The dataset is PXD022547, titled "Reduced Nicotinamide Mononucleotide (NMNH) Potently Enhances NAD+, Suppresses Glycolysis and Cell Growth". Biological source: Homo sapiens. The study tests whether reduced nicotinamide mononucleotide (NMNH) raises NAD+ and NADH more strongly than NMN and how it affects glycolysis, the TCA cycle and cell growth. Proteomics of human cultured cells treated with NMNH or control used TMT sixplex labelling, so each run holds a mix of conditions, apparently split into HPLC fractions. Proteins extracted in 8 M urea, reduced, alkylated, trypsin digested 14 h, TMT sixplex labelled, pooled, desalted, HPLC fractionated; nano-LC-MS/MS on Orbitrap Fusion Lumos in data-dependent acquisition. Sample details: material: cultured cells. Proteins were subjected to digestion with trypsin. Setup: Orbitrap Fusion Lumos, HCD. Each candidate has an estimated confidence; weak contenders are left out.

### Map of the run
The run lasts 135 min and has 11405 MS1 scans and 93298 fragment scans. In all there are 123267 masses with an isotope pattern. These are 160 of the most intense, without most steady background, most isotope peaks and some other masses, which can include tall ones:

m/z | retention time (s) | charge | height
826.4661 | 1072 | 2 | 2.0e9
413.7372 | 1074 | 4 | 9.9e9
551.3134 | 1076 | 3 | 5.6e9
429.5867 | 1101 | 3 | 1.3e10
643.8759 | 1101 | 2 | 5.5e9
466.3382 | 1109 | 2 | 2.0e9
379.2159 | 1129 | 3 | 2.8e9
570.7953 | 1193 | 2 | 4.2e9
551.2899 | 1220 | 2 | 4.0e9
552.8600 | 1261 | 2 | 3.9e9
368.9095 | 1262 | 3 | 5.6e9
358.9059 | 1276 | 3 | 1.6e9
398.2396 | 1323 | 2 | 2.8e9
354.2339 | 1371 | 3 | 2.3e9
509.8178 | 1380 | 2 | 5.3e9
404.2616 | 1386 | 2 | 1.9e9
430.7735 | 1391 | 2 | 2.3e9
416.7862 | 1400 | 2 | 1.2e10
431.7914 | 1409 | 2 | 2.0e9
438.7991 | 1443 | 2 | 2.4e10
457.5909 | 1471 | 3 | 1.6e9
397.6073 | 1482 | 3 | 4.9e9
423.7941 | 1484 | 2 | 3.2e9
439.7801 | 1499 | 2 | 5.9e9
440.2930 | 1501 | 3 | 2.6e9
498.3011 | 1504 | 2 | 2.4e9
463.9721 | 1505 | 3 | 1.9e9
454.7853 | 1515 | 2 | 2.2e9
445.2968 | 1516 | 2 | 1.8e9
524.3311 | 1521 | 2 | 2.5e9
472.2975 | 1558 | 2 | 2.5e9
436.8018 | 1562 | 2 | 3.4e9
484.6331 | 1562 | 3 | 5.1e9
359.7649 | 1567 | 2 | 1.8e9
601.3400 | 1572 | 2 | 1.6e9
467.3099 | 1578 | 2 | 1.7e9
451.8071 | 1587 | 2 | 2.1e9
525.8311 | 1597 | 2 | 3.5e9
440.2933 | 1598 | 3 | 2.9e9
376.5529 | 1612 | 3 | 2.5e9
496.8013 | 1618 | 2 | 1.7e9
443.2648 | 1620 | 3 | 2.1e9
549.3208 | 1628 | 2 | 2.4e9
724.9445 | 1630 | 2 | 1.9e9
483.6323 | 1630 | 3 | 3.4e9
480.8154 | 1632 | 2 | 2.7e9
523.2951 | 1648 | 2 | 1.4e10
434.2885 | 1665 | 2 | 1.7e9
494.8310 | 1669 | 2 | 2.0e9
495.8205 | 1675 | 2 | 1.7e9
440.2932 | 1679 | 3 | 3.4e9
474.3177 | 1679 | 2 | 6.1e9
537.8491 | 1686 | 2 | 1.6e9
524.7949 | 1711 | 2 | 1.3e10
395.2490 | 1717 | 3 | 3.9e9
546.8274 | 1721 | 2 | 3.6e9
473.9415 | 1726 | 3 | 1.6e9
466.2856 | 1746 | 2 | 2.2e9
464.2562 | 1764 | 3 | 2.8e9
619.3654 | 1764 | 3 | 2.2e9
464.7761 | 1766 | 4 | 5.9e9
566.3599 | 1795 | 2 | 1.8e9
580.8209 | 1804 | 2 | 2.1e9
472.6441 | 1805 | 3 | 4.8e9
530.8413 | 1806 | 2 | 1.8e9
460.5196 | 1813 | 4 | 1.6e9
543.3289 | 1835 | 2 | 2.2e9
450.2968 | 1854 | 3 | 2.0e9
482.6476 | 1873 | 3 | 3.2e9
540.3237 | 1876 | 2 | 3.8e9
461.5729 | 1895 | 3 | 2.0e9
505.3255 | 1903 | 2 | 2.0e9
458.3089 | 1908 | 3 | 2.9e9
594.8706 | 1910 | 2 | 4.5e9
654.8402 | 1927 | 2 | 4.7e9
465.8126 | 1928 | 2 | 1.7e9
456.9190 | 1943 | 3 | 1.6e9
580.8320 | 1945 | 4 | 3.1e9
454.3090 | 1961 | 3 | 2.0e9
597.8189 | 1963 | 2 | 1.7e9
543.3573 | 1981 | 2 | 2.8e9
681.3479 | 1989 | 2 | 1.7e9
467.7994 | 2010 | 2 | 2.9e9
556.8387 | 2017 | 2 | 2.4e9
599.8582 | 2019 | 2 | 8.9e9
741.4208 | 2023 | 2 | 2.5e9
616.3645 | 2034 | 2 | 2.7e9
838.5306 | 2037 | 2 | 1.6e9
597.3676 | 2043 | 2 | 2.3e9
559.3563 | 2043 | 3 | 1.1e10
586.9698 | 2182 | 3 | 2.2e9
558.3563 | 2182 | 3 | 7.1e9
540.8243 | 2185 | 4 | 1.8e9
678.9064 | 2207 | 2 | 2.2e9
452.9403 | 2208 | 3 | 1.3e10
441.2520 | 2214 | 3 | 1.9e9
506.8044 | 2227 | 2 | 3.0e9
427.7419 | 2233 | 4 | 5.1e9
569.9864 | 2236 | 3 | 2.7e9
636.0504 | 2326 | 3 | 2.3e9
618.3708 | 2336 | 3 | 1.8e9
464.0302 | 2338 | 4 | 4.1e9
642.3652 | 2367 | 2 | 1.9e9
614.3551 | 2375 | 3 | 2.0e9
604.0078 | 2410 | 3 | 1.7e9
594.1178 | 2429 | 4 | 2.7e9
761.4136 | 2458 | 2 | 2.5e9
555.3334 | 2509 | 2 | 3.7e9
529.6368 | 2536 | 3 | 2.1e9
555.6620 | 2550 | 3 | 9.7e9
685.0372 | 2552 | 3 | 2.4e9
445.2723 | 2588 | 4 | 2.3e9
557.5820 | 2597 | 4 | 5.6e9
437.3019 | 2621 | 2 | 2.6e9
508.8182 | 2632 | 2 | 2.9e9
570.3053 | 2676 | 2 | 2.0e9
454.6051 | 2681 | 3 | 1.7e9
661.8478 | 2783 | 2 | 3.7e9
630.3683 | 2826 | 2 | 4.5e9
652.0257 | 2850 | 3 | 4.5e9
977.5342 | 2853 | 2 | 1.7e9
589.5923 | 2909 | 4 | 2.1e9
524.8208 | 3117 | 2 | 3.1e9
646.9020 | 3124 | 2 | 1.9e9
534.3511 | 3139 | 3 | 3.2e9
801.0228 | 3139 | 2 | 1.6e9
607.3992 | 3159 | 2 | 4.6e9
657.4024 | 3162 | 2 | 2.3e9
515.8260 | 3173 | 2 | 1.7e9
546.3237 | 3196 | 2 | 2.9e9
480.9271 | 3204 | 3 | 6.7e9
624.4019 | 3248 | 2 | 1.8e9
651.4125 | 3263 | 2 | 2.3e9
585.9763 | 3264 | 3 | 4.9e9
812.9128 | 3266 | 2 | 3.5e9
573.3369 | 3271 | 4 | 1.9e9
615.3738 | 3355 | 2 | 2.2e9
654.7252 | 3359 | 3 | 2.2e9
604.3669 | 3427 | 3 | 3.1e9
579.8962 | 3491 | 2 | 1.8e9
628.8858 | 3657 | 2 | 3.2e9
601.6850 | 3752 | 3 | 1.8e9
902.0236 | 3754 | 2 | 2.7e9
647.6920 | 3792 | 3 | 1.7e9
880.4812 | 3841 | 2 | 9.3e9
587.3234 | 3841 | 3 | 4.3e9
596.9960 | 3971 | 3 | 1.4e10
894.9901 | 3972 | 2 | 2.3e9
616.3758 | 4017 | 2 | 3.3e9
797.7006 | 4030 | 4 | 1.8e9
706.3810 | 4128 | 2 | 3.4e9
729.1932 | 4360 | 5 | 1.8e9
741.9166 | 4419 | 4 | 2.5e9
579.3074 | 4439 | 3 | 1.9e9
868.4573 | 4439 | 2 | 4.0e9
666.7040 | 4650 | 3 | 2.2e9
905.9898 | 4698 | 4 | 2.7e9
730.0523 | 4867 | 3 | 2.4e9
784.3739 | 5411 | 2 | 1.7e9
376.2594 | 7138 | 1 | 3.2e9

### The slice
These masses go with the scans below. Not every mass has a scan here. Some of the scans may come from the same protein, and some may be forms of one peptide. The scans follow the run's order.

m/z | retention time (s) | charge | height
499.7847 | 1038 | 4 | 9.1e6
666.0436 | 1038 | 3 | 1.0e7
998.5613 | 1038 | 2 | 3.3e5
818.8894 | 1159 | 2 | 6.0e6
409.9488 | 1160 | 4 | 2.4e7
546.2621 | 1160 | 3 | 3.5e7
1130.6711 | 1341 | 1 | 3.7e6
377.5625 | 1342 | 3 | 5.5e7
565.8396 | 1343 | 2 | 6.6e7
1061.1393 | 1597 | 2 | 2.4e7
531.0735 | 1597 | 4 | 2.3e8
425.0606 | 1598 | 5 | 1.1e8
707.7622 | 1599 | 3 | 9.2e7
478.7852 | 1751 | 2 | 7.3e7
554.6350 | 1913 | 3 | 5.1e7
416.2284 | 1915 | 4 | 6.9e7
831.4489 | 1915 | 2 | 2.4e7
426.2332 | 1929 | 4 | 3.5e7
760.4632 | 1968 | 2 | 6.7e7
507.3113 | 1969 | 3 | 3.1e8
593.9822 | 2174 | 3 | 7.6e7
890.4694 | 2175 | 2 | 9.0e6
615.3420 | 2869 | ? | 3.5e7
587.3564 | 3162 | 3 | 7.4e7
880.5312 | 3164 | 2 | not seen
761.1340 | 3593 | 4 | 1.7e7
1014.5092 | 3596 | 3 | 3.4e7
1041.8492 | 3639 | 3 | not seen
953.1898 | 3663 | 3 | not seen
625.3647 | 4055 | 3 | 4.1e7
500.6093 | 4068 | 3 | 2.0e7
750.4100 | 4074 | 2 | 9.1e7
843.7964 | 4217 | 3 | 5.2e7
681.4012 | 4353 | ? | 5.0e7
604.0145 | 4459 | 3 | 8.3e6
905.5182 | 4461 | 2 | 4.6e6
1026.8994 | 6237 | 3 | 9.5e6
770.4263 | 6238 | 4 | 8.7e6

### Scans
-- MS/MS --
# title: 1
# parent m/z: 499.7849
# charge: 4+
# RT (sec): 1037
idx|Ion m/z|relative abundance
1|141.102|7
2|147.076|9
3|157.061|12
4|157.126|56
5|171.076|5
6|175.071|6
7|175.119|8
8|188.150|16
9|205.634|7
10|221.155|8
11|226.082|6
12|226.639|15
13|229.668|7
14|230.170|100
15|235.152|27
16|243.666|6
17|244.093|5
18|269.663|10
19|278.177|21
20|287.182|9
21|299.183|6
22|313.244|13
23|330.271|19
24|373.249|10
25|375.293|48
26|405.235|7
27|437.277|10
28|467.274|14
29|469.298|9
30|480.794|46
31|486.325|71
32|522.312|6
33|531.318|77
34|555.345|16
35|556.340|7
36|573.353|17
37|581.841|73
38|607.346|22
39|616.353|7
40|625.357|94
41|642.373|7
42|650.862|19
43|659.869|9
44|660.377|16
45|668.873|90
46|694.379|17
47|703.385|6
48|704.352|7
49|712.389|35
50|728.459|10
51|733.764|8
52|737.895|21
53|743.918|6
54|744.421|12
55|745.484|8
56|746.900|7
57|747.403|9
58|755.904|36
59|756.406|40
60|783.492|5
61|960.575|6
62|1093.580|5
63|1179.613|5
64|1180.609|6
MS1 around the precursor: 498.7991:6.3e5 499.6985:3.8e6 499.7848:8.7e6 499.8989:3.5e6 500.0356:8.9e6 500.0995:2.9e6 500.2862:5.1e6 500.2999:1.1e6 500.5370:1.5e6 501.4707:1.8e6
Peptide call: K[+229.1629]QSSSSTTSQGGVK[+229.1629]R
Estimated probability: 99%
Not ruled out: nothing close
Labelled peaks: int SS-CO 147.076; int SS-H2O 157.061; int SS 175.071; y1 175.119; cleaved tag 230.170; b2-NH3++ 235.152; b2++ 243.666; b3-H2O++ 278.177; b3++ 287.182; a1 330.271; y5++ 373.249; y6++ 437.277; b2-NH3 469.298; y7++ 480.794; b2 486.325; y8-H2O++ 522.312; y8++ 531.318; b3-H2O 555.345; b3 573.353; y9++ 581.841; y10-H2O++ 616.353; y10++ 625.357; b4-H2O 642.373; y11-H2O++ 659.869; y11++ 668.873; y12-H2O++ 703.385; y12++ 712.389; y5-NH3 728.459; y5 745.484; y13-H2O++ 746.900; y13-H2O++ isotope 747.403; y13++ 755.904; y13++ isotope 756.406; y7 960.575

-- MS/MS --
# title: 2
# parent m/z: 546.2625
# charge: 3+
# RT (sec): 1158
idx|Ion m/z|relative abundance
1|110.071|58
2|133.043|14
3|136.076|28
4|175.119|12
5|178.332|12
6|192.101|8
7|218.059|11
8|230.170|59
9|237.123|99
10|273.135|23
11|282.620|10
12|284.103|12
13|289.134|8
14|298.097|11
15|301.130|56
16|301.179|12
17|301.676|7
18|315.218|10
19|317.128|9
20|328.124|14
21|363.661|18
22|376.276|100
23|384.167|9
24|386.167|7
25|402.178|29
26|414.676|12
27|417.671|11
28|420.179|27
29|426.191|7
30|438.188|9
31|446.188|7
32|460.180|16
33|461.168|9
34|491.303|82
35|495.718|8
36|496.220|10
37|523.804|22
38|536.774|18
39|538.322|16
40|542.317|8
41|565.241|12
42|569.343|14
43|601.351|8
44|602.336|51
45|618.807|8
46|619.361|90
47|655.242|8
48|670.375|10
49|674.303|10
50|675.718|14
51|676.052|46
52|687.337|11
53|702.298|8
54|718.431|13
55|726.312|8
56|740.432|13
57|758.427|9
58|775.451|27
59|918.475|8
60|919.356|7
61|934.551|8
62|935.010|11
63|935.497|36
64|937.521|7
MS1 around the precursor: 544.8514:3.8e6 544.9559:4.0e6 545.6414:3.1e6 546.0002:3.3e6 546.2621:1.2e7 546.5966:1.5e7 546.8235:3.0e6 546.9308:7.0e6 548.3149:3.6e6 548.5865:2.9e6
Peptide call: TYHYHC[+57.0215]GVQDK[+229.1629]
Estimated probability: 99%
Not ruled out: nothing close
Labelled peaks: imm(H) 110.071; imm(C(cam)) 133.043; imm(Y) 136.076; int C[+57.0215]G 218.059; cleaved tag 230.170; a2 237.123; int YH-CO 273.135; int HC[+57.0215] 298.097; int YH 301.130; y3-H2O++ 301.179; int C[+57.0215]GV 317.128; y1 376.276; b3-H2O 384.167; b3 402.178; int HYH 438.188; b7++ 460.180; y2 491.303; y7++ 536.774; b4 565.241; y3-H2O 601.351; y3-NH3 602.336; y3 619.361; a5 674.303; b5 702.298; y4 718.431; y5-NH3 758.427; y5 775.451; b7 919.356

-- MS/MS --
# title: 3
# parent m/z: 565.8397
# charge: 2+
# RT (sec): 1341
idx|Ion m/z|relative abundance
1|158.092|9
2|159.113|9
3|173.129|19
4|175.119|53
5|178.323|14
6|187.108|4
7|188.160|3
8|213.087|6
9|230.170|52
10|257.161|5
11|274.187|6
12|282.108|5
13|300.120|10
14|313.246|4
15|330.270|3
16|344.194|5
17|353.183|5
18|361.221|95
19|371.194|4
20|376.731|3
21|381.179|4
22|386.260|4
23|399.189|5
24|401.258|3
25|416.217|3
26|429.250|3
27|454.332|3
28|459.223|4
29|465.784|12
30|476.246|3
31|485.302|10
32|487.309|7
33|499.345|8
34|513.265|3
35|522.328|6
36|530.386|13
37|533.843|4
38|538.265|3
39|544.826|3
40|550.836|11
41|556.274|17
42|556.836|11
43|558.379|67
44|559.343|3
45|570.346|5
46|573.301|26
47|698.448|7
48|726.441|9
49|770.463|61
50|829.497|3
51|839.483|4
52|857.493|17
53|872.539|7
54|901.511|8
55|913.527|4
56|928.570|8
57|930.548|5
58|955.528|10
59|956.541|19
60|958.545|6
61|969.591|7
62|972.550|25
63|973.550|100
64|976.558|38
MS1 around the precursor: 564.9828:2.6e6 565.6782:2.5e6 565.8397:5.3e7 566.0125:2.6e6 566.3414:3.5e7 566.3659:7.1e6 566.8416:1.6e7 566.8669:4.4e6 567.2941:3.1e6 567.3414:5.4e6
Peptide call: SLK[+229.1629]PDSVR
Estimated probability: 99%
Not ruled out: nothing close
Labelled peaks: y1-NH3 158.092; int SV-CO 159.113; a2 173.129; y1 175.119; int SV 187.108; int PD 213.087; cleaved tag 230.170; y2-NH3 257.161; y2 274.187; int PDS-H2O 282.108; int PDS 300.120; y3-NH3 344.194; y3 361.221; b5-H2O++ 376.731; int PDSV 399.189; b6++ 429.250; y4-NH3 459.223; y6++ 465.784; y4 476.246; y7++ 522.328; a3 530.386; y5-NH3 556.274; precursor-H2O++ 556.836; b3 558.379; int K[+229.1629]PD 570.346; y5 573.301; b5 770.463; a6 829.497; b6-H2O 839.483; b6 857.493; y6-NH3 913.527; y6 930.548

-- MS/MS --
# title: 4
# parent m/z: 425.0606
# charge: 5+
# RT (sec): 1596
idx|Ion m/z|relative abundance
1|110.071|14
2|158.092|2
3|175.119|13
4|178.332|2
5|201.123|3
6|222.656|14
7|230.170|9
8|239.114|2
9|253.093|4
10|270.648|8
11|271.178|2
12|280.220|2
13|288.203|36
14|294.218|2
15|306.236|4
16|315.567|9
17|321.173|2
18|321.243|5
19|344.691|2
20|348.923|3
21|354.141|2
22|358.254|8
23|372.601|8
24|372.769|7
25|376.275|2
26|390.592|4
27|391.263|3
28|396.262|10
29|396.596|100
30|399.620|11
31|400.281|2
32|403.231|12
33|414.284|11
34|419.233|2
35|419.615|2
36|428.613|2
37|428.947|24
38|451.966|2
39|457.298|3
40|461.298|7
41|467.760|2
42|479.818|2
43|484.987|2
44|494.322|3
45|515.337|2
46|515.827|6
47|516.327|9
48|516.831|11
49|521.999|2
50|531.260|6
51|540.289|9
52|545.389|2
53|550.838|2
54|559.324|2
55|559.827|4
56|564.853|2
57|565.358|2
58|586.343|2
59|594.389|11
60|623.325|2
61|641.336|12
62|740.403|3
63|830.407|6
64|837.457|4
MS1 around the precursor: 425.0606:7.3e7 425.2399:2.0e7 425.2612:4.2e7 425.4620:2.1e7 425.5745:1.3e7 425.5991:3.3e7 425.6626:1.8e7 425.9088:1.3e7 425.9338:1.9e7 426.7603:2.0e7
Peptide call: [+229.1629]-K[+229.1629]K[+229.1629]QDPPVTHDLR
Estimated probability: 99%
Not ruled out: nothing close
Labelled peaks: imm(H) 110.071; y1-NH3 158.092; y1 175.119; int VT 201.123; cleaved tag 230.170; int TH 239.114; int HD 253.093; y4++ 270.648; y2-NH3 271.178; y2 288.203; b1++ 294.218; b2+++ 315.567; y5++ 321.173; int THD 354.141; b3+++ 358.254; b4+++ 396.596; y3 403.231; y7++ 419.233; b5+++ 428.947; b6+++ 461.298; y8++ 467.760; b7+++ 494.322; y4 540.289; b4++ 594.389; y5-H2O 623.325; y5 641.336; y6 740.403; y7 837.457

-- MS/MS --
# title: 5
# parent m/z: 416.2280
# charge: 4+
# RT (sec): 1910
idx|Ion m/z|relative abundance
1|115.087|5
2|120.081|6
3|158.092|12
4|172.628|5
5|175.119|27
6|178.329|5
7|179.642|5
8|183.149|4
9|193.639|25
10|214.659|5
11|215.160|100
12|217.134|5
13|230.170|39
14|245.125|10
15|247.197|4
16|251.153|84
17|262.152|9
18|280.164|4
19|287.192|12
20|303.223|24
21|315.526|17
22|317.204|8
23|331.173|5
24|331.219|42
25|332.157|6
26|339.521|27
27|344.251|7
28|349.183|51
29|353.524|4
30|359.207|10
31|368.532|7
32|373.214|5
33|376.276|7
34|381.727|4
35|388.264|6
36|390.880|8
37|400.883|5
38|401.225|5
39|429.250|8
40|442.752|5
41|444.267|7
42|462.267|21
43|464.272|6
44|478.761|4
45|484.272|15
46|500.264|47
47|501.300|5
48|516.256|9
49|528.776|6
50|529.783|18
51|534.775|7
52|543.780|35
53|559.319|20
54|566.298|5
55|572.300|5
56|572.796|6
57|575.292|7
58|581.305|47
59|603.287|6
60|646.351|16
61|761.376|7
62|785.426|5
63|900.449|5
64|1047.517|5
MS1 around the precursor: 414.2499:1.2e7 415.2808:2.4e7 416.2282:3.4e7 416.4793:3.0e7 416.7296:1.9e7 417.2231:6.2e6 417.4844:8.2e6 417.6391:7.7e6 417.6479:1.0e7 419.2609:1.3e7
Peptide call: [+229.1629]-RDPFRDSPLSSR
Estimated probability: 99%
Not ruled out: nothing close
Labelled peaks: imm(F) 120.081; y1-NH3 158.092; y1 175.119; b1++ 193.639; cleaved tag 230.170; y2-NH3 245.125; b2++ 251.153; y2 262.152; y5++ 280.164; y3-H2O 331.173; y3-NH3 332.157; b6+++ 339.521; y3 349.183; b7+++ 368.532; b4++ 373.214; b8+++ 400.883; b5-NH3++ 442.752; y4 462.267; b2-NH3 484.272; b6-NH3++ 500.264; b2 501.300; int DPFR 516.256; b7-NH3++ 543.780; y5 559.319; y10-H2O++ 572.300; y10-NH3++ 572.796; y10++ 581.305; int PFRDS 603.287; y6 646.351; y7 761.376; y8-NH3 900.449; y9-NH3 1047.517

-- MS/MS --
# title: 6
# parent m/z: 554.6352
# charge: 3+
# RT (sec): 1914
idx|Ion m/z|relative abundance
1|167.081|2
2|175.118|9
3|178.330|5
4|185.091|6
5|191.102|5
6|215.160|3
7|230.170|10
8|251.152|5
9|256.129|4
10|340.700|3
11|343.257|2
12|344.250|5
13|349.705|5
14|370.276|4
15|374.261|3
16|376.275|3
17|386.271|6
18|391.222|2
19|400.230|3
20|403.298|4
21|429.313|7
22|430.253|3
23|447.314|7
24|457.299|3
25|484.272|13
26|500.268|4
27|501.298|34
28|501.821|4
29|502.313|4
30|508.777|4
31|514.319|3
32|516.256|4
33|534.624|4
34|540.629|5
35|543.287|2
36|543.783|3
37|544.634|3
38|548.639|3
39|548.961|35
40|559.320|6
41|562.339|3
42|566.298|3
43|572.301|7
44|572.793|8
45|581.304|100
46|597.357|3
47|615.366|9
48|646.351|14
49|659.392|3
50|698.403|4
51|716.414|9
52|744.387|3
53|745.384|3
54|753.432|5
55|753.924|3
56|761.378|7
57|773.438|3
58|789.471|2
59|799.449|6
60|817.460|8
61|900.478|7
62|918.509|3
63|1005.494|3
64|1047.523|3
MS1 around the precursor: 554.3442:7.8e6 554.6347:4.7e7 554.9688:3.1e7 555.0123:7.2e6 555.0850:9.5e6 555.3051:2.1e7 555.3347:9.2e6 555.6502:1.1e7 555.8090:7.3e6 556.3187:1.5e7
Same neutral mass as scan 5, at another charge and at about the same time. The peaks in common include scan 5's b2, b2++, y1, y5, y6, y7 and y10++.
Peptide call: [+229.1629]-RDPFRDSPLSSR
Estimated probability: 99%
Not ruled out: nothing close
Labelled peaks: int SP-H2O 167.081; y1 175.118; int SP 185.091; cleaved tag 230.170; b2++ 251.152; b1 386.271; b2-NH3 484.272; b6-NH3++ 500.268; b2 501.298; b6++ 508.777; int DPFR 516.256; b7-H2O++ 543.287; b7-NH3++ 543.783; precursor-NH3+++ 548.961; y5 559.320; y10-H2O++ 572.301; y10-NH3++ 572.793; y10++ 581.304; y6 646.351; b11++ 744.387; y7 761.378; y9-NH3 1047.523

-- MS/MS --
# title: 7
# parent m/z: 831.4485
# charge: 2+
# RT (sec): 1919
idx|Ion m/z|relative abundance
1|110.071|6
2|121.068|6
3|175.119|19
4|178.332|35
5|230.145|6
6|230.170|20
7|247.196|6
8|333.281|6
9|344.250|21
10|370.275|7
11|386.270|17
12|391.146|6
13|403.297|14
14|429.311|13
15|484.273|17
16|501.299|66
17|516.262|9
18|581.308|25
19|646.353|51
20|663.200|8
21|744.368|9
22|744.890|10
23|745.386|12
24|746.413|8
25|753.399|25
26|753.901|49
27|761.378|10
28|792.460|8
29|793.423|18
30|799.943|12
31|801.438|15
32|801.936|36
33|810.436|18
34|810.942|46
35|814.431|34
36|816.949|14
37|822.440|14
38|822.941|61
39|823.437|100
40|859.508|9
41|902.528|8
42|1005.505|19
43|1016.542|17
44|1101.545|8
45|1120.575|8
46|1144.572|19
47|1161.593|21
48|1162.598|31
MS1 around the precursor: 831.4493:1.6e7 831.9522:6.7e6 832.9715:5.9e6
The same neutral mass as scan 5, at another charge and at about the same time. The peaks in common include scan 5's b2, y1, y6, y7 and y10++.
Peptide call: [+229.1629]-RDPFRDSPLSSR
Estimated probability: 90%
Not ruled out: nothing close
Labelled peaks: y1 175.119; cleaved tag 230.170; b1 386.270; b2-NH3 484.273; b2 501.299; y10++ 581.308; y6 646.353; y7 761.378; precursor-H2O++ 822.440; precursor-NH3++ 822.941; precursor-NH3++ isotope 823.437; b6 1016.542; y10-NH3 1144.572; y10 1161.593

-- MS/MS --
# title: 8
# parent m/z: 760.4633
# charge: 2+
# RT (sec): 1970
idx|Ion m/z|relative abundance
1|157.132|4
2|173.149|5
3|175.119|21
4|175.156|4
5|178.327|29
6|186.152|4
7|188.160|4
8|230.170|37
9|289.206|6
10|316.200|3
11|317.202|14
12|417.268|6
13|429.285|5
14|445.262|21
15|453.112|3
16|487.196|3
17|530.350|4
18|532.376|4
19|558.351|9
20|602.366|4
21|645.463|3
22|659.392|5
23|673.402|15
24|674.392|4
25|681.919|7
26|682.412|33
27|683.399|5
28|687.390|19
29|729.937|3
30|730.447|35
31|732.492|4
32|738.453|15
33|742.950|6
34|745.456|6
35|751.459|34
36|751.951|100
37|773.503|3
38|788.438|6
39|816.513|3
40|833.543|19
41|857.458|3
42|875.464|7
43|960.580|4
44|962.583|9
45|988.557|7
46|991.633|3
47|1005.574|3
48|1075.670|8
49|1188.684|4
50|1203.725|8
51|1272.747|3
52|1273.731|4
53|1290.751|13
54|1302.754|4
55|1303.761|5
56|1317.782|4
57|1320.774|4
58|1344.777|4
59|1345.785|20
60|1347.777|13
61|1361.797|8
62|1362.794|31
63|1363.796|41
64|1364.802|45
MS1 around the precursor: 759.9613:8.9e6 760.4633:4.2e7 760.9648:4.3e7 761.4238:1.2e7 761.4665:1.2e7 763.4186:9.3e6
Peptide call: [+229.1629]-SQLETSLK[+229.1629]R
Estimated probability: 99%
Not ruled out: nothing close
Labelled peaks: y1 175.119; cleaved tag 230.170; a1 289.206; b1 317.202; y5++ 417.268; b2 445.262; a3 530.350; y2 532.376; b3 558.351; y8++ 602.366; y3 645.463; a4 659.392; b8++ 673.402; b4 687.390; y4 732.492; precursor-H2O++ 751.459; precursor-NH3++ 751.951; b5 788.438; y5-NH3 816.513; y5 833.543; b6-H2O 857.458; b6 875.464; y6 962.583; b7 988.557; y7 1075.670; y8 1203.725; b8 1345.785

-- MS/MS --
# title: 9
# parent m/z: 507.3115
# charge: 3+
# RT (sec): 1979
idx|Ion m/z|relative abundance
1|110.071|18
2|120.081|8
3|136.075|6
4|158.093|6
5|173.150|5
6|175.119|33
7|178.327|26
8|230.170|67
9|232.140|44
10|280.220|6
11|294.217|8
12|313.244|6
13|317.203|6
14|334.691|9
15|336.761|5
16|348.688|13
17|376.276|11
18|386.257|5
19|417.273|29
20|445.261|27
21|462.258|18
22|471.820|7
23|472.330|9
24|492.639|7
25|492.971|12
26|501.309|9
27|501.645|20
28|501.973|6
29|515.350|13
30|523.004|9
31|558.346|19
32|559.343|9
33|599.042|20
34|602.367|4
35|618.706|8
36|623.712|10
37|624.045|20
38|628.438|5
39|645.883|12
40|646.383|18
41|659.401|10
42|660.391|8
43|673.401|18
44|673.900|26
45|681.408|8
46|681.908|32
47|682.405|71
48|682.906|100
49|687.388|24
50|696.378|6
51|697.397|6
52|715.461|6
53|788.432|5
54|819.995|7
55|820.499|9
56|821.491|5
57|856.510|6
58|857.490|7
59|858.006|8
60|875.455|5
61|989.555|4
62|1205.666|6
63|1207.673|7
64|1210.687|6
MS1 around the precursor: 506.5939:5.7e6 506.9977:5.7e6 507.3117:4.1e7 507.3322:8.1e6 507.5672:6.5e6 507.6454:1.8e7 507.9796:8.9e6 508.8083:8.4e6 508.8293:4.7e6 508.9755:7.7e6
Same neutral mass as scan 8, at another charge and at about the same time. Recurring here: that scan's b2, b3, b4, b5, b8++, y1, y5++ and y8++.
Peptide call: [+229.1629]-SQLETSLK[+229.1629]R
Estimated probability: 99%
Not ruled out: nothing close
Labelled peaks: y1-NH3 158.093; y1 175.119; cleaved tag 230.170; b1 317.203; y5++ 417.273; b2 445.261; precursor-H2O+++ 501.309; y2-NH3 515.350; b3 558.346; y8++ 602.367; y3-NH3 628.438; b8++ 673.401; b8++ isotope 673.900; b4 687.388; y4-NH3 715.461; b5 788.432

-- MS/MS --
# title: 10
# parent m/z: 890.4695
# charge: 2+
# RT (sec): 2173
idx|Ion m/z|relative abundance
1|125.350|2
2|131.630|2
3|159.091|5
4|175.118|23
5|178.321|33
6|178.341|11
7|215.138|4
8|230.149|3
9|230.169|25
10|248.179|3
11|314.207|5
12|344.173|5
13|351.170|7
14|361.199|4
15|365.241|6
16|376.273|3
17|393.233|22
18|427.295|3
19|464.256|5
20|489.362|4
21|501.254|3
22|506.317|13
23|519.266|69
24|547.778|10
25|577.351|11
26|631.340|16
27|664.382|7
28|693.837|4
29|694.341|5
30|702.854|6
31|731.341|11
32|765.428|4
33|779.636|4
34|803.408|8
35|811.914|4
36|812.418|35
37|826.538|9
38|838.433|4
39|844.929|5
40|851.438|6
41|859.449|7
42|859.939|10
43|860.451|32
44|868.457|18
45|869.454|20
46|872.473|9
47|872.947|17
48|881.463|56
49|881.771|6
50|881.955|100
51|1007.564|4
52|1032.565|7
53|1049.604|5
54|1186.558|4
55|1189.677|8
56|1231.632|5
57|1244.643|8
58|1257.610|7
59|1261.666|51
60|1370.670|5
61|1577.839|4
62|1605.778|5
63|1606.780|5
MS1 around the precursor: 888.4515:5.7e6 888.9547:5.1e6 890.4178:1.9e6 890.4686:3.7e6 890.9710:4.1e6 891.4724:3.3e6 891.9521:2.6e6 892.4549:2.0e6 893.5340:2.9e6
Peptide call: [+229.1629]-YIASTQRPDGTWR
Estimated probability: 99%
Not ruled out: nothing close
Labelled peaks: imm(W) 159.091; y1 175.118; cleaved tag 230.169; y2-NH3 344.173; y2 361.199; a1 365.241; b1 393.233; y4-H2O 501.254; b2 506.317; y4 519.266; b3 577.351; b9++ 631.340; b4 664.382; y6 731.341; b5 765.428; b12++ 803.408; precursor-H2O++ 881.463; precursor-NH3++ 881.955; b7-NH3 1032.565; b7 1049.604; y10-NH3 1186.558; b9-NH3 1244.643; y11-NH3 1257.610; b9 1261.666; y12-NH3 1370.670

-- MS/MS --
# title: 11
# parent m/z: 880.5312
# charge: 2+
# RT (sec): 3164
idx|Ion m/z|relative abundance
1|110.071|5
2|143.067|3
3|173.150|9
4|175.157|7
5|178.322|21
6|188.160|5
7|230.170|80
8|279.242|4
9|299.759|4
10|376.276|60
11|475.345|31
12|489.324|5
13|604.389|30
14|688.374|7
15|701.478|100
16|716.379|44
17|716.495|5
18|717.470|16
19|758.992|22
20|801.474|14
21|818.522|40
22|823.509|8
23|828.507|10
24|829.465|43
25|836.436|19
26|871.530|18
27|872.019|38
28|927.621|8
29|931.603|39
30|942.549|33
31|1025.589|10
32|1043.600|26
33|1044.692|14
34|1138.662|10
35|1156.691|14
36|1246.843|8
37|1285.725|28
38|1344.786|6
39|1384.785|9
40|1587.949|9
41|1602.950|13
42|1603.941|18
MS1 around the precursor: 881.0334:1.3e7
Peptide call: NEDK[+229.1629]ILTIEVK[+229.1629]
Estimated probability: 99%
Not ruled out: nothing close
Labelled peaks: cleaved tag 230.170; y1 376.276; y2 475.345; y3 604.389; y8++ 701.478; b4 716.379; y4 717.470; y9++ 758.992; a5 801.474; y5 818.522; y10++ 823.509; b5 829.465; precursor-H2O++ 871.530; precursor-NH3++ 872.019; y6 931.603; b6 942.549; b7-H2O 1025.589; b7 1043.600; y7 1044.692; b8-H2O 1138.662; b8 1156.691; b9 1285.725; b10 1384.785

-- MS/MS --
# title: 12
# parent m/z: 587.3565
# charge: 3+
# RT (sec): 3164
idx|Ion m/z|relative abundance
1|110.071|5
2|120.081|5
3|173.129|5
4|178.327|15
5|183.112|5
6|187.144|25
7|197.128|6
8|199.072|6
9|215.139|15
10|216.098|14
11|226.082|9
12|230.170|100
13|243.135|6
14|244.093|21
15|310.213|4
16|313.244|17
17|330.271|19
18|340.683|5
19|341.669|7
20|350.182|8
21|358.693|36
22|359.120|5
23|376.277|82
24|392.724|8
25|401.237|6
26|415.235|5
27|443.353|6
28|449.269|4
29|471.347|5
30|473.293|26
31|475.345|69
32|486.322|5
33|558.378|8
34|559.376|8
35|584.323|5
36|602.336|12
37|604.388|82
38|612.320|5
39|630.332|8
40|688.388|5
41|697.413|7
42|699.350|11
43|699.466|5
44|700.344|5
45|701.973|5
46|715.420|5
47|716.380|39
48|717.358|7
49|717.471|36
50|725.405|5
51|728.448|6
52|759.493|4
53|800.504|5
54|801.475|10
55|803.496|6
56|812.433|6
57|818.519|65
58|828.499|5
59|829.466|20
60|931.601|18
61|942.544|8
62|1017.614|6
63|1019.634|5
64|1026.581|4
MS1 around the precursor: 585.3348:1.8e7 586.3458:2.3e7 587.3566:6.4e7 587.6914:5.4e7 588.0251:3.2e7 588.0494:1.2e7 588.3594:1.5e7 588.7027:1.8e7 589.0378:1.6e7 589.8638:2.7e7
The same neutral mass as scan 11, at another charge and at about the same time. Shared peaks include scan 11's b5, b6, y1, y2, y3, y4, y5 and y6.
Peptide call: NEDK[+229.1629]ILTIEVK[+229.1629]
Estimated probability: 99%
Not ruled out: nothing close
Labelled peaks: int LT-CO 187.144; int LT-H2O 197.128; int LT 215.139; a2 216.098; b2-H2O 226.082; cleaved tag 230.170; int IE 243.135; b2 244.093; b4-NH3++ 350.182; b4++ 358.693; b3 359.120; y1 376.277; b5++ 415.235; int K[+229.1629]I-CO 443.353; int K[+229.1629]I 471.347; int DK[+229.1629] 473.293; y2 475.345; int EDK[+229.1629]-H2O 584.323; int EDK[+229.1629] 602.336; y3 604.388; a4 688.388; b4-NH3 699.350; y4-H2O 699.466; int EDK[+229.1629]I 715.420; b4 716.380; y4 717.471; y5-H2O 800.504; b5-NH3 812.433; y5 818.519; b5 829.466; y6 931.601; b6 942.544

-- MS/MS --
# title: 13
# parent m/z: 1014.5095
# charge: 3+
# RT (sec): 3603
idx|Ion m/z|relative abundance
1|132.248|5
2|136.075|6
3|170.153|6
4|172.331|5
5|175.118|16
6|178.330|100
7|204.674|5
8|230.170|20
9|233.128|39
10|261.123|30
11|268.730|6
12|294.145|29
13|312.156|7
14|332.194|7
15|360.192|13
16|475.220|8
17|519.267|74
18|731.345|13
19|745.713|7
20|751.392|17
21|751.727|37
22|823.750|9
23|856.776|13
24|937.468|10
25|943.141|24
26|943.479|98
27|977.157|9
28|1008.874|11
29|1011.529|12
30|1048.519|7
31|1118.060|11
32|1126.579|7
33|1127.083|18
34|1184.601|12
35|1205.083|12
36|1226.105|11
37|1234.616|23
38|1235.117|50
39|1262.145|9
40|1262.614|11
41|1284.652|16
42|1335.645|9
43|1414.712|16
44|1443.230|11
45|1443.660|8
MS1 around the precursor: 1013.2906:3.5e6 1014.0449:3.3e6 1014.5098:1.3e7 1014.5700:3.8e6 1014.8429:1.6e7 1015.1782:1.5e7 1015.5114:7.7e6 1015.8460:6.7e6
Against scan 10, this peptide measures about 1261.58 Da heavier. Recurring here: that scan's y1, y4 and y6. Moved by the same mass, divided by the ion's charge: scan 10's b9++ to 1262.145 (b21++ here).
Peptide call: [+42.0106]-ATPYVTDETGGK[+229.1629]YIASTQRPDGTWR
Estimated probability: 90%
Not ruled out: nothing close
Labelled peaks: imm(Y) 136.075; y1 175.118; cleaved tag 230.170; b3-H2O 294.145; b3 312.156; int PYV 360.192; b4 475.220; y4 519.267; y6 731.345; y23+++ 943.141; y16++ 1011.529; y18-NH3++ 1118.060; y18++ 1126.579; y18++ isotope 1127.083; y20-NH3++ 1226.105; y20++ 1234.616; y20++ isotope 1235.117; b21++ 1262.145

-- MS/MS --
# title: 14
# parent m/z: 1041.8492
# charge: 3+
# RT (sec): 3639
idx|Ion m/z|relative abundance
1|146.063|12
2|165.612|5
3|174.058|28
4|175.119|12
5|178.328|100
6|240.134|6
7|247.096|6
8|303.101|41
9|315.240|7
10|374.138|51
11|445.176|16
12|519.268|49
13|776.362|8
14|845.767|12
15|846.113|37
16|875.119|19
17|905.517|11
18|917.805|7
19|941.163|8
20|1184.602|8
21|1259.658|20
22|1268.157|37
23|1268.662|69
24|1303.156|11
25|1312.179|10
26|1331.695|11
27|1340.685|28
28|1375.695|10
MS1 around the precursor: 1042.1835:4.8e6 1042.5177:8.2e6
Compared with scan 10, this peptide measures about 1343.60 Da heavier. Shared peaks include scan 10's y1 and y4. Moved by the same mass, divided by the ion's charge: that scan's b9++ to 1303.156 (b23++ here).
Peptide call: [+42.0106]-MEAAGSPAATETGK[+229.1629]YIASTQRPDGTWR
Estimated probability: 90%
Not ruled out: nothing close
Labelled peaks: a1 146.063; b1 174.058; y1 175.119; int PAA 240.134; b2 303.101; b3 374.138; b4 445.176; y4 519.268; y21-NH3++ 1259.658; y21++ 1268.157; y21++ isotope 1268.662; b23++ 1303.156; y24++ 1375.695

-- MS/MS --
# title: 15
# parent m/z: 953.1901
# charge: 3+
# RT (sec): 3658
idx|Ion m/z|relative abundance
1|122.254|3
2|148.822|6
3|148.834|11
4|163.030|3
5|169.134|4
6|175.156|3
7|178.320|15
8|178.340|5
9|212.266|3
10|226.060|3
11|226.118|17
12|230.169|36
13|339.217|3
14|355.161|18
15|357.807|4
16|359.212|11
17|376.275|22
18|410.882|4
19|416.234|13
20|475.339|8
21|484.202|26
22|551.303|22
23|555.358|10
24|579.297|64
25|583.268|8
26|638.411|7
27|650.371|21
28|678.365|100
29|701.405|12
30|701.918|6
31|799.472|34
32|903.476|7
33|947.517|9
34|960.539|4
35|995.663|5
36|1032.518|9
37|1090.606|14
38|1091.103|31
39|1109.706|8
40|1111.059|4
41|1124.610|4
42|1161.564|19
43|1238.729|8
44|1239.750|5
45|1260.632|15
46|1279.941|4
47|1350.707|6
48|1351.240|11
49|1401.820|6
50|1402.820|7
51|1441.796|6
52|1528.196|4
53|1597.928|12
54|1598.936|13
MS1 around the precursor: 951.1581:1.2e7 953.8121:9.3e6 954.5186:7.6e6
Peptide call: [+229.1629]-EGYVPQEEVPVYENK[+229.1629]YVK[+229.1629]
Estimated probability: 99%
Not ruled out: nothing close
Labelled peaks: int PQ 226.118; cleaved tag 230.169; int PQE 355.161; b1 359.212; y1 376.275; b2 416.234; y2 475.339; int PQEE 484.202; a3 551.303; y5++ 555.358; b3 579.297; int PQEEV 583.268; y3 638.411; a4 650.371; b4 678.365; y7++ 701.405; y9++ 799.472; b6 903.476; precursor-NH3+++ 947.517; int PVYENK[+229.1629] 960.539; y4 995.663; b7 1032.518; y14++ 1090.606; y14++ isotope 1091.103; y5 1109.706; b8 1161.564; b9 1260.632; y7 1401.820; y7 isotope 1402.820; y9 1597.928; y9 isotope 1598.936

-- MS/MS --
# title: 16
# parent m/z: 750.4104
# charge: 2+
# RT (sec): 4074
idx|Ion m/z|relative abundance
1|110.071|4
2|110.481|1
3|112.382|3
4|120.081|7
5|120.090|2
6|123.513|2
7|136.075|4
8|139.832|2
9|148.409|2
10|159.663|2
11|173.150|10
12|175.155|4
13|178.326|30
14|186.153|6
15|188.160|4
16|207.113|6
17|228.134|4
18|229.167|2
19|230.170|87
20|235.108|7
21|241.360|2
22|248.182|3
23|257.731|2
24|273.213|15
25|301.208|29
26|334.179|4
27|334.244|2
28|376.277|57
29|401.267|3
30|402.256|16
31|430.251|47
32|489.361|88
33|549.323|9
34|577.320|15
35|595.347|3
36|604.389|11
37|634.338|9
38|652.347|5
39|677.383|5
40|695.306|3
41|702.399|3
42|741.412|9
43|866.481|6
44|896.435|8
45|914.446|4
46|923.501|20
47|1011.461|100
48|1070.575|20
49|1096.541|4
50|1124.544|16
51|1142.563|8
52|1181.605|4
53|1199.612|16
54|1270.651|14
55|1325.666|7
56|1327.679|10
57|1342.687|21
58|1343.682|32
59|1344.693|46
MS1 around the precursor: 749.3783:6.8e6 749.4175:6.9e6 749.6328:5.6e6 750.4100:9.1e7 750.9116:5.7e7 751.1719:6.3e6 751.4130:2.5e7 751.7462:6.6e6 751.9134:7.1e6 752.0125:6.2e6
Peptide call: [+229.1629]-AEFGDFDIK[+229.1629]
Estimated probability: 99%
Not ruled out: nothing close
Labelled peaks: imm(F) 120.081; cleaved tag 230.170; a1 273.213; b1 301.208; y1 376.277; a2 402.256; b2 430.251; y2 489.361; a3 549.323; b3 577.320; y3 604.389; b4 634.338; precursor-H2O++ 741.412; y5 866.481; b6 896.435; y6 923.501; b7 1011.461; y7 1070.575; b8 1124.544; y8-H2O 1181.605; y8 1199.612

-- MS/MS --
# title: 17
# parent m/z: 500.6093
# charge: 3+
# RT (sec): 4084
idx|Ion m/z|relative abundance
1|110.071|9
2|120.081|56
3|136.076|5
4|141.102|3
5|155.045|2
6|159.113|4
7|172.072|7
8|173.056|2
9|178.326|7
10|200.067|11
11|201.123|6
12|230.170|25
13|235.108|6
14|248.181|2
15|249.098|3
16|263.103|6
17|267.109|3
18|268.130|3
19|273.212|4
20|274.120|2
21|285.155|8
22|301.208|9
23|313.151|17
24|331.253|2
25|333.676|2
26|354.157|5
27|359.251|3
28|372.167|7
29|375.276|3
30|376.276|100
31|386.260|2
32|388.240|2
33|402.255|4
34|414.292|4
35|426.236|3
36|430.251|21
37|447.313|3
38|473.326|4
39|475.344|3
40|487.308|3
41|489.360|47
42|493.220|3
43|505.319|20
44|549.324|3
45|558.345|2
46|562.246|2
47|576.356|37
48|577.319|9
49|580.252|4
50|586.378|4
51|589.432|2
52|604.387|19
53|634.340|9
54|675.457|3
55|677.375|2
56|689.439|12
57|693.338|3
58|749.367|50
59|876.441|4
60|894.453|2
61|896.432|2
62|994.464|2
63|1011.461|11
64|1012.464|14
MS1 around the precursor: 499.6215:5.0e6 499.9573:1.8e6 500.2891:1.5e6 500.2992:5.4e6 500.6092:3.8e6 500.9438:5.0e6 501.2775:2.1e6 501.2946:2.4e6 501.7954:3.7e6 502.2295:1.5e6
Same neutral mass as scan 16, at another charge and at about the same time. The peaks in common include that scan's b2, b3, b4, b6, b7, y1, y2 and y3.
Peptide call: [+229.1629]-AEFGDFDIK[+229.1629]
Estimated probability: 99%
Not ruled out: nothing close
Labelled peaks: imm(F) 120.081; int GD 173.056; cleaved tag 230.170; int DF-CO 235.108; int DF 263.103; a1 273.212; b1 301.208; y1-NH3 359.251; y1 376.276; a2 402.255; b2 430.251; y2 489.360; a3 549.324; b3 577.319; y3-H2O 586.378; y3 604.387; b4 634.340; b5 749.367; b6 896.432; b7 1011.461; b7 isotope 1012.464

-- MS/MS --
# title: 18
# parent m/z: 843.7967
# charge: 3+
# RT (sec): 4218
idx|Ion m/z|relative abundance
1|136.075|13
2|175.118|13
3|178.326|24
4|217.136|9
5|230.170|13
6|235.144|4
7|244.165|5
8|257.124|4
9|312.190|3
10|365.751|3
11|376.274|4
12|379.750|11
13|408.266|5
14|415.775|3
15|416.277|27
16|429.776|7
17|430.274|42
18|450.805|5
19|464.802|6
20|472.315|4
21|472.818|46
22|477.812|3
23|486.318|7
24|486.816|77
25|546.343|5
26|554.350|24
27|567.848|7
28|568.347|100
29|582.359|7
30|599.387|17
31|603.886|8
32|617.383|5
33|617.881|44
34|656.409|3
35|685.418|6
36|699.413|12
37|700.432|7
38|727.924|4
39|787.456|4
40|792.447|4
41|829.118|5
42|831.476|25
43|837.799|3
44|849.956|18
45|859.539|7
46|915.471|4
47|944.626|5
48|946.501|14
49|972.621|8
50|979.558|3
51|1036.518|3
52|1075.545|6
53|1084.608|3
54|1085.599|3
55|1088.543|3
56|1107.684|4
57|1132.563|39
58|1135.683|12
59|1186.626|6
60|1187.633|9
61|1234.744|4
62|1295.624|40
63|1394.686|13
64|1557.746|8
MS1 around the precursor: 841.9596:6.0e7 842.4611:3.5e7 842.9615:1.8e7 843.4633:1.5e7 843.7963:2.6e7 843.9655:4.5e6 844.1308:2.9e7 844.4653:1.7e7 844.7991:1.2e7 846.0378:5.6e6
Peptide call: [+229.1629]-K[+229.1629]GNTLYVYGEDMTPTLLR
Estimated probability: 99%
Not ruled out: nothing close
Labelled peaks: imm(Y) 136.075; y1 175.118; cleaved tag 230.170; int PTL 312.190; b3++ 379.750; b4++ 430.274; b5-H2O++ 477.812; b5++ 486.816; b6++ 568.347; y5-NH3 582.359; y5 599.387; b7++ 617.881; b8++ 699.413; y6 700.432; b9++ 727.924; b10++ 792.447; y7 831.476; precursor-H2O+++ 837.799; b11++ 849.956; b4 859.539; b12++ 915.471; a5 944.626; y8 946.501; b5 972.621; y9 1075.545; a6 1107.684; y10 1132.563; b6 1135.683; b7 1234.744; y11 1295.624; y12 1394.686; y13 1557.746

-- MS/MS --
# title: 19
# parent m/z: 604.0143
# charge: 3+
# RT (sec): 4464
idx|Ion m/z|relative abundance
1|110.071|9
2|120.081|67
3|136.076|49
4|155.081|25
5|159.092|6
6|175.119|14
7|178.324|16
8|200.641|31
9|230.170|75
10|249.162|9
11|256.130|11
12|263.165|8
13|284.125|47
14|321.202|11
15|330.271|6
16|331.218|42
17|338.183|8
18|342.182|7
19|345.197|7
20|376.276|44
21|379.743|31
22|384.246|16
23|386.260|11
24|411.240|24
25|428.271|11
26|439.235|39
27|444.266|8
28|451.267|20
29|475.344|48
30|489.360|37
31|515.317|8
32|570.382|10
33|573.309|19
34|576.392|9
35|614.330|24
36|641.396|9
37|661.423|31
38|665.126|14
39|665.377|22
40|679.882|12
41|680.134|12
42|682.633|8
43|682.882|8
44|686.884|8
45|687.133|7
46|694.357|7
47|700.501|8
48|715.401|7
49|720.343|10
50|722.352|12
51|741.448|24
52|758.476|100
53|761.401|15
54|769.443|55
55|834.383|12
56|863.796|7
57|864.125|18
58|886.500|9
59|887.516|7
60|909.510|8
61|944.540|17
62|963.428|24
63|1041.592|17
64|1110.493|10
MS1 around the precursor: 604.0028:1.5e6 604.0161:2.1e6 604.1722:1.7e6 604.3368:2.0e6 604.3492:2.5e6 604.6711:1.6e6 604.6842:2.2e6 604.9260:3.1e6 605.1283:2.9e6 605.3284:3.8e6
Peptide call: [+229.1629]-TPPPFPGEPWK[+229.1629]V
Estimated probability: 99%
Not ruled out: nothing close
Labelled peaks: imm(F) 120.081; imm(W) 159.092; cleaved tag 230.170; int PGE 284.125; b1 331.218; int PPF 342.182; y4++ 379.743; b2 428.271; int PPPF 439.235; y5++ 444.266; y2 475.344; int PWK[+229.1629] 641.396; y3 661.423; y10-H2O++ 682.882; y4-NH3 741.448; y4 758.476; b5 769.443; y5 887.516; y6 944.540; y7 1041.592

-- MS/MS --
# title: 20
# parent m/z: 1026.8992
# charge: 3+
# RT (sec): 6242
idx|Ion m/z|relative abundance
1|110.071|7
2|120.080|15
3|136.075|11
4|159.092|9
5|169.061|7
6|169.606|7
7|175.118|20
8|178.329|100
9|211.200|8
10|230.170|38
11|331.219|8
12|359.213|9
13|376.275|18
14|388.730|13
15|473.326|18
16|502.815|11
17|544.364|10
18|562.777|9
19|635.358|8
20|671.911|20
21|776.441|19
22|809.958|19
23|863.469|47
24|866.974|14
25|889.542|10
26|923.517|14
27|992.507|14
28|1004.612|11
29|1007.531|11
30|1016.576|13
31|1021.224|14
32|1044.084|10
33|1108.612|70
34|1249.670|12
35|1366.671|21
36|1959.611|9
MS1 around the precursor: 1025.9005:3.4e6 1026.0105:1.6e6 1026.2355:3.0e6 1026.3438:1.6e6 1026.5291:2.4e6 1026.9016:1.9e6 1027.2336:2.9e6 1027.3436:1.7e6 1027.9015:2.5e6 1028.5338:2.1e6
Peptide call: [+229.1629]-ELYIDPSK[+229.1629]VDNLLQLGFTAQEAR
Estimated probability: 90%
Not ruled out: nothing close
Labelled peaks: imm(F) 120.080; imm(Y) 136.075; y1 175.118; cleaved tag 230.170; a1 331.219; b1 359.213; int SK[+229.1629]V 544.364; b3 635.358; b10++ 809.958; b5 863.469; b11++ 866.974; b12++ 923.517; y9 992.507; y16++ 1016.576; precursor-NH3+++ 1021.224; b14++ 1044.084; y18++ 1108.612

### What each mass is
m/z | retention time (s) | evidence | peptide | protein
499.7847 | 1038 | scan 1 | K[+229.1629]QSSSSTTSQGGVK[+229.1629]R | NELFE
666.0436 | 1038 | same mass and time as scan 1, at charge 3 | K[+229.1629]QSSSSTTSQGGVK[+229.1629]R | NELFE
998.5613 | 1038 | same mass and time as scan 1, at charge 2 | K[+229.1629]QSSSSTTSQGGVK[+229.1629]R | NELFE
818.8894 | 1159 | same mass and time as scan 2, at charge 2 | TYHYHC[+57.0215]GVQDK[+229.1629] | PHF6
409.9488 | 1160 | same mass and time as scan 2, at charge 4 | TYHYHC[+57.0215]GVQDK[+229.1629] | PHF6
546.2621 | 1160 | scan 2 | TYHYHC[+57.0215]GVQDK[+229.1629] | PHF6
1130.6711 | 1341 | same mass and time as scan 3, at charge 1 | SLK[+229.1629]PDSVR | AKR7A2 (or a close relative)
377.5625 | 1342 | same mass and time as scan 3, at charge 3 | SLK[+229.1629]PDSVR | AKR7A2 (or a close relative)
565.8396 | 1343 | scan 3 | SLK[+229.1629]PDSVR | AKR7A2 (or a close relative)
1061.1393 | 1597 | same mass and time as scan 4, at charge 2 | [+229.1629]-K[+229.1629]K[+229.1629]QDPPVTHDLR | DNAJB1
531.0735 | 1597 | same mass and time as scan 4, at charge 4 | [+229.1629]-K[+229.1629]K[+229.1629]QDPPVTHDLR | DNAJB1
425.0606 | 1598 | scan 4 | [+229.1629]-K[+229.1629]K[+229.1629]QDPPVTHDLR | DNAJB1
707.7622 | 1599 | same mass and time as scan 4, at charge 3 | [+229.1629]-K[+229.1629]K[+229.1629]QDPPVTHDLR | DNAJB1
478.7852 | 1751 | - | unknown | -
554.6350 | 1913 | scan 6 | [+229.1629]-RDPFRDSPLSSR | HSPB8
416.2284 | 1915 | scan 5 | [+229.1629]-RDPFRDSPLSSR | HSPB8
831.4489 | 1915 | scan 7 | [+229.1629]-RDPFRDSPLSSR | HSPB8
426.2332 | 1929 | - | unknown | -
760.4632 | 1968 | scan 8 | [+229.1629]-SQLETSLK[+229.1629]R | AKR7A2 (or a close relative)
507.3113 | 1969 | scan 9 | [+229.1629]-SQLETSLK[+229.1629]R | AKR7A2 (or a close relative)
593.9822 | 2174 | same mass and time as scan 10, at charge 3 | [+229.1629]-YIASTQRPDGTWR | PYM1
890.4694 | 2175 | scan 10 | [+229.1629]-YIASTQRPDGTWR | PYM1
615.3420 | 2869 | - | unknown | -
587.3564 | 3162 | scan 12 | NEDK[+229.1629]ILTIEVK[+229.1629] | DNAJB1
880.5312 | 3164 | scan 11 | NEDK[+229.1629]ILTIEVK[+229.1629] | DNAJB1
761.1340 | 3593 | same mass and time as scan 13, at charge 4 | [+42.0106]-ATPYVTDETGGK[+229.1629]YIASTQRPDGTWR | a variant or close relative of PYM1
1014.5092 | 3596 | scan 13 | [+42.0106]-ATPYVTDETGGK[+229.1629]YIASTQRPDGTWR | a variant or close relative of PYM1
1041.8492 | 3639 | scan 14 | [+42.0106]-MEAAGSPAATETGK[+229.1629]YIASTQRPDGTWR | PYM1
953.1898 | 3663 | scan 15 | [+229.1629]-EGYVPQEEVPVYENK[+229.1629]YVK[+229.1629] | PYM1
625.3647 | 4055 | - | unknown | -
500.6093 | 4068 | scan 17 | [+229.1629]-AEFGDFDIK[+229.1629] | PHF6
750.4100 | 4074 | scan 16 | [+229.1629]-AEFGDFDIK[+229.1629] | PHF6
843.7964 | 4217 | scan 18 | [+229.1629]-K[+229.1629]GNTLYVYGEDMTPTLLR | NELFE
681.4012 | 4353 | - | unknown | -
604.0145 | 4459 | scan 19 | [+229.1629]-TPPPFPGEPWK[+229.1629]V | HSPB8
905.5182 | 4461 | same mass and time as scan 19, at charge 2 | [+229.1629]-TPPPFPGEPWK[+229.1629]V | HSPB8
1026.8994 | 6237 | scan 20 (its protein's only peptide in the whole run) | [+229.1629]-ELYIDPSK[+229.1629]VDNLLQLGFTAQEAR | NUB1 (rests on one peptide)
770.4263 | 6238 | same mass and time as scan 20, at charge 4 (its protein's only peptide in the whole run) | [+229.1629]-ELYIDPSK[+229.1629]VDNLLQLGFTAQEAR | NUB1 (rests on one peptide)

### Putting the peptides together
- Scans 1 and 18: 2 peptides of Negative elongation factor E (NELFE, P18615). These scans cover residues 34-48 and 260-277 of its 380 residues.
- Scans 2, 16 and 17: 2 peptides of PHD finger protein 6 (PHF6, Q8IWS0). These scans cover residues 258-266 and 300-310 of its 365 residues.
- Scans 3, 8 and 9: 2 peptides of Aflatoxin B1 aldehyde reductase member 2 (AKR7A2, O43488). These scans cover residues 113-129 of its 359 residues. Each could also come from a close relative.
- Scans 4, 11 and 12: 2 peptides of DnaJ homolog subfamily B member 1 (DNAJB1, P25685). These scans cover residues 158-169 and 199-209 of its 340 residues.
- Scans 5, 6, 7 and 19: 2 peptides of Heat shock protein beta-8 (HSPB8, Q9UJY1). These scans cover residues 18-29 and 87-98 of its 196 residues.
- Scans 10, 13, 14 and 15: 4 peptides of Partner of Y14 and mago (PYM1, Q9BRP8) or of its close relatives.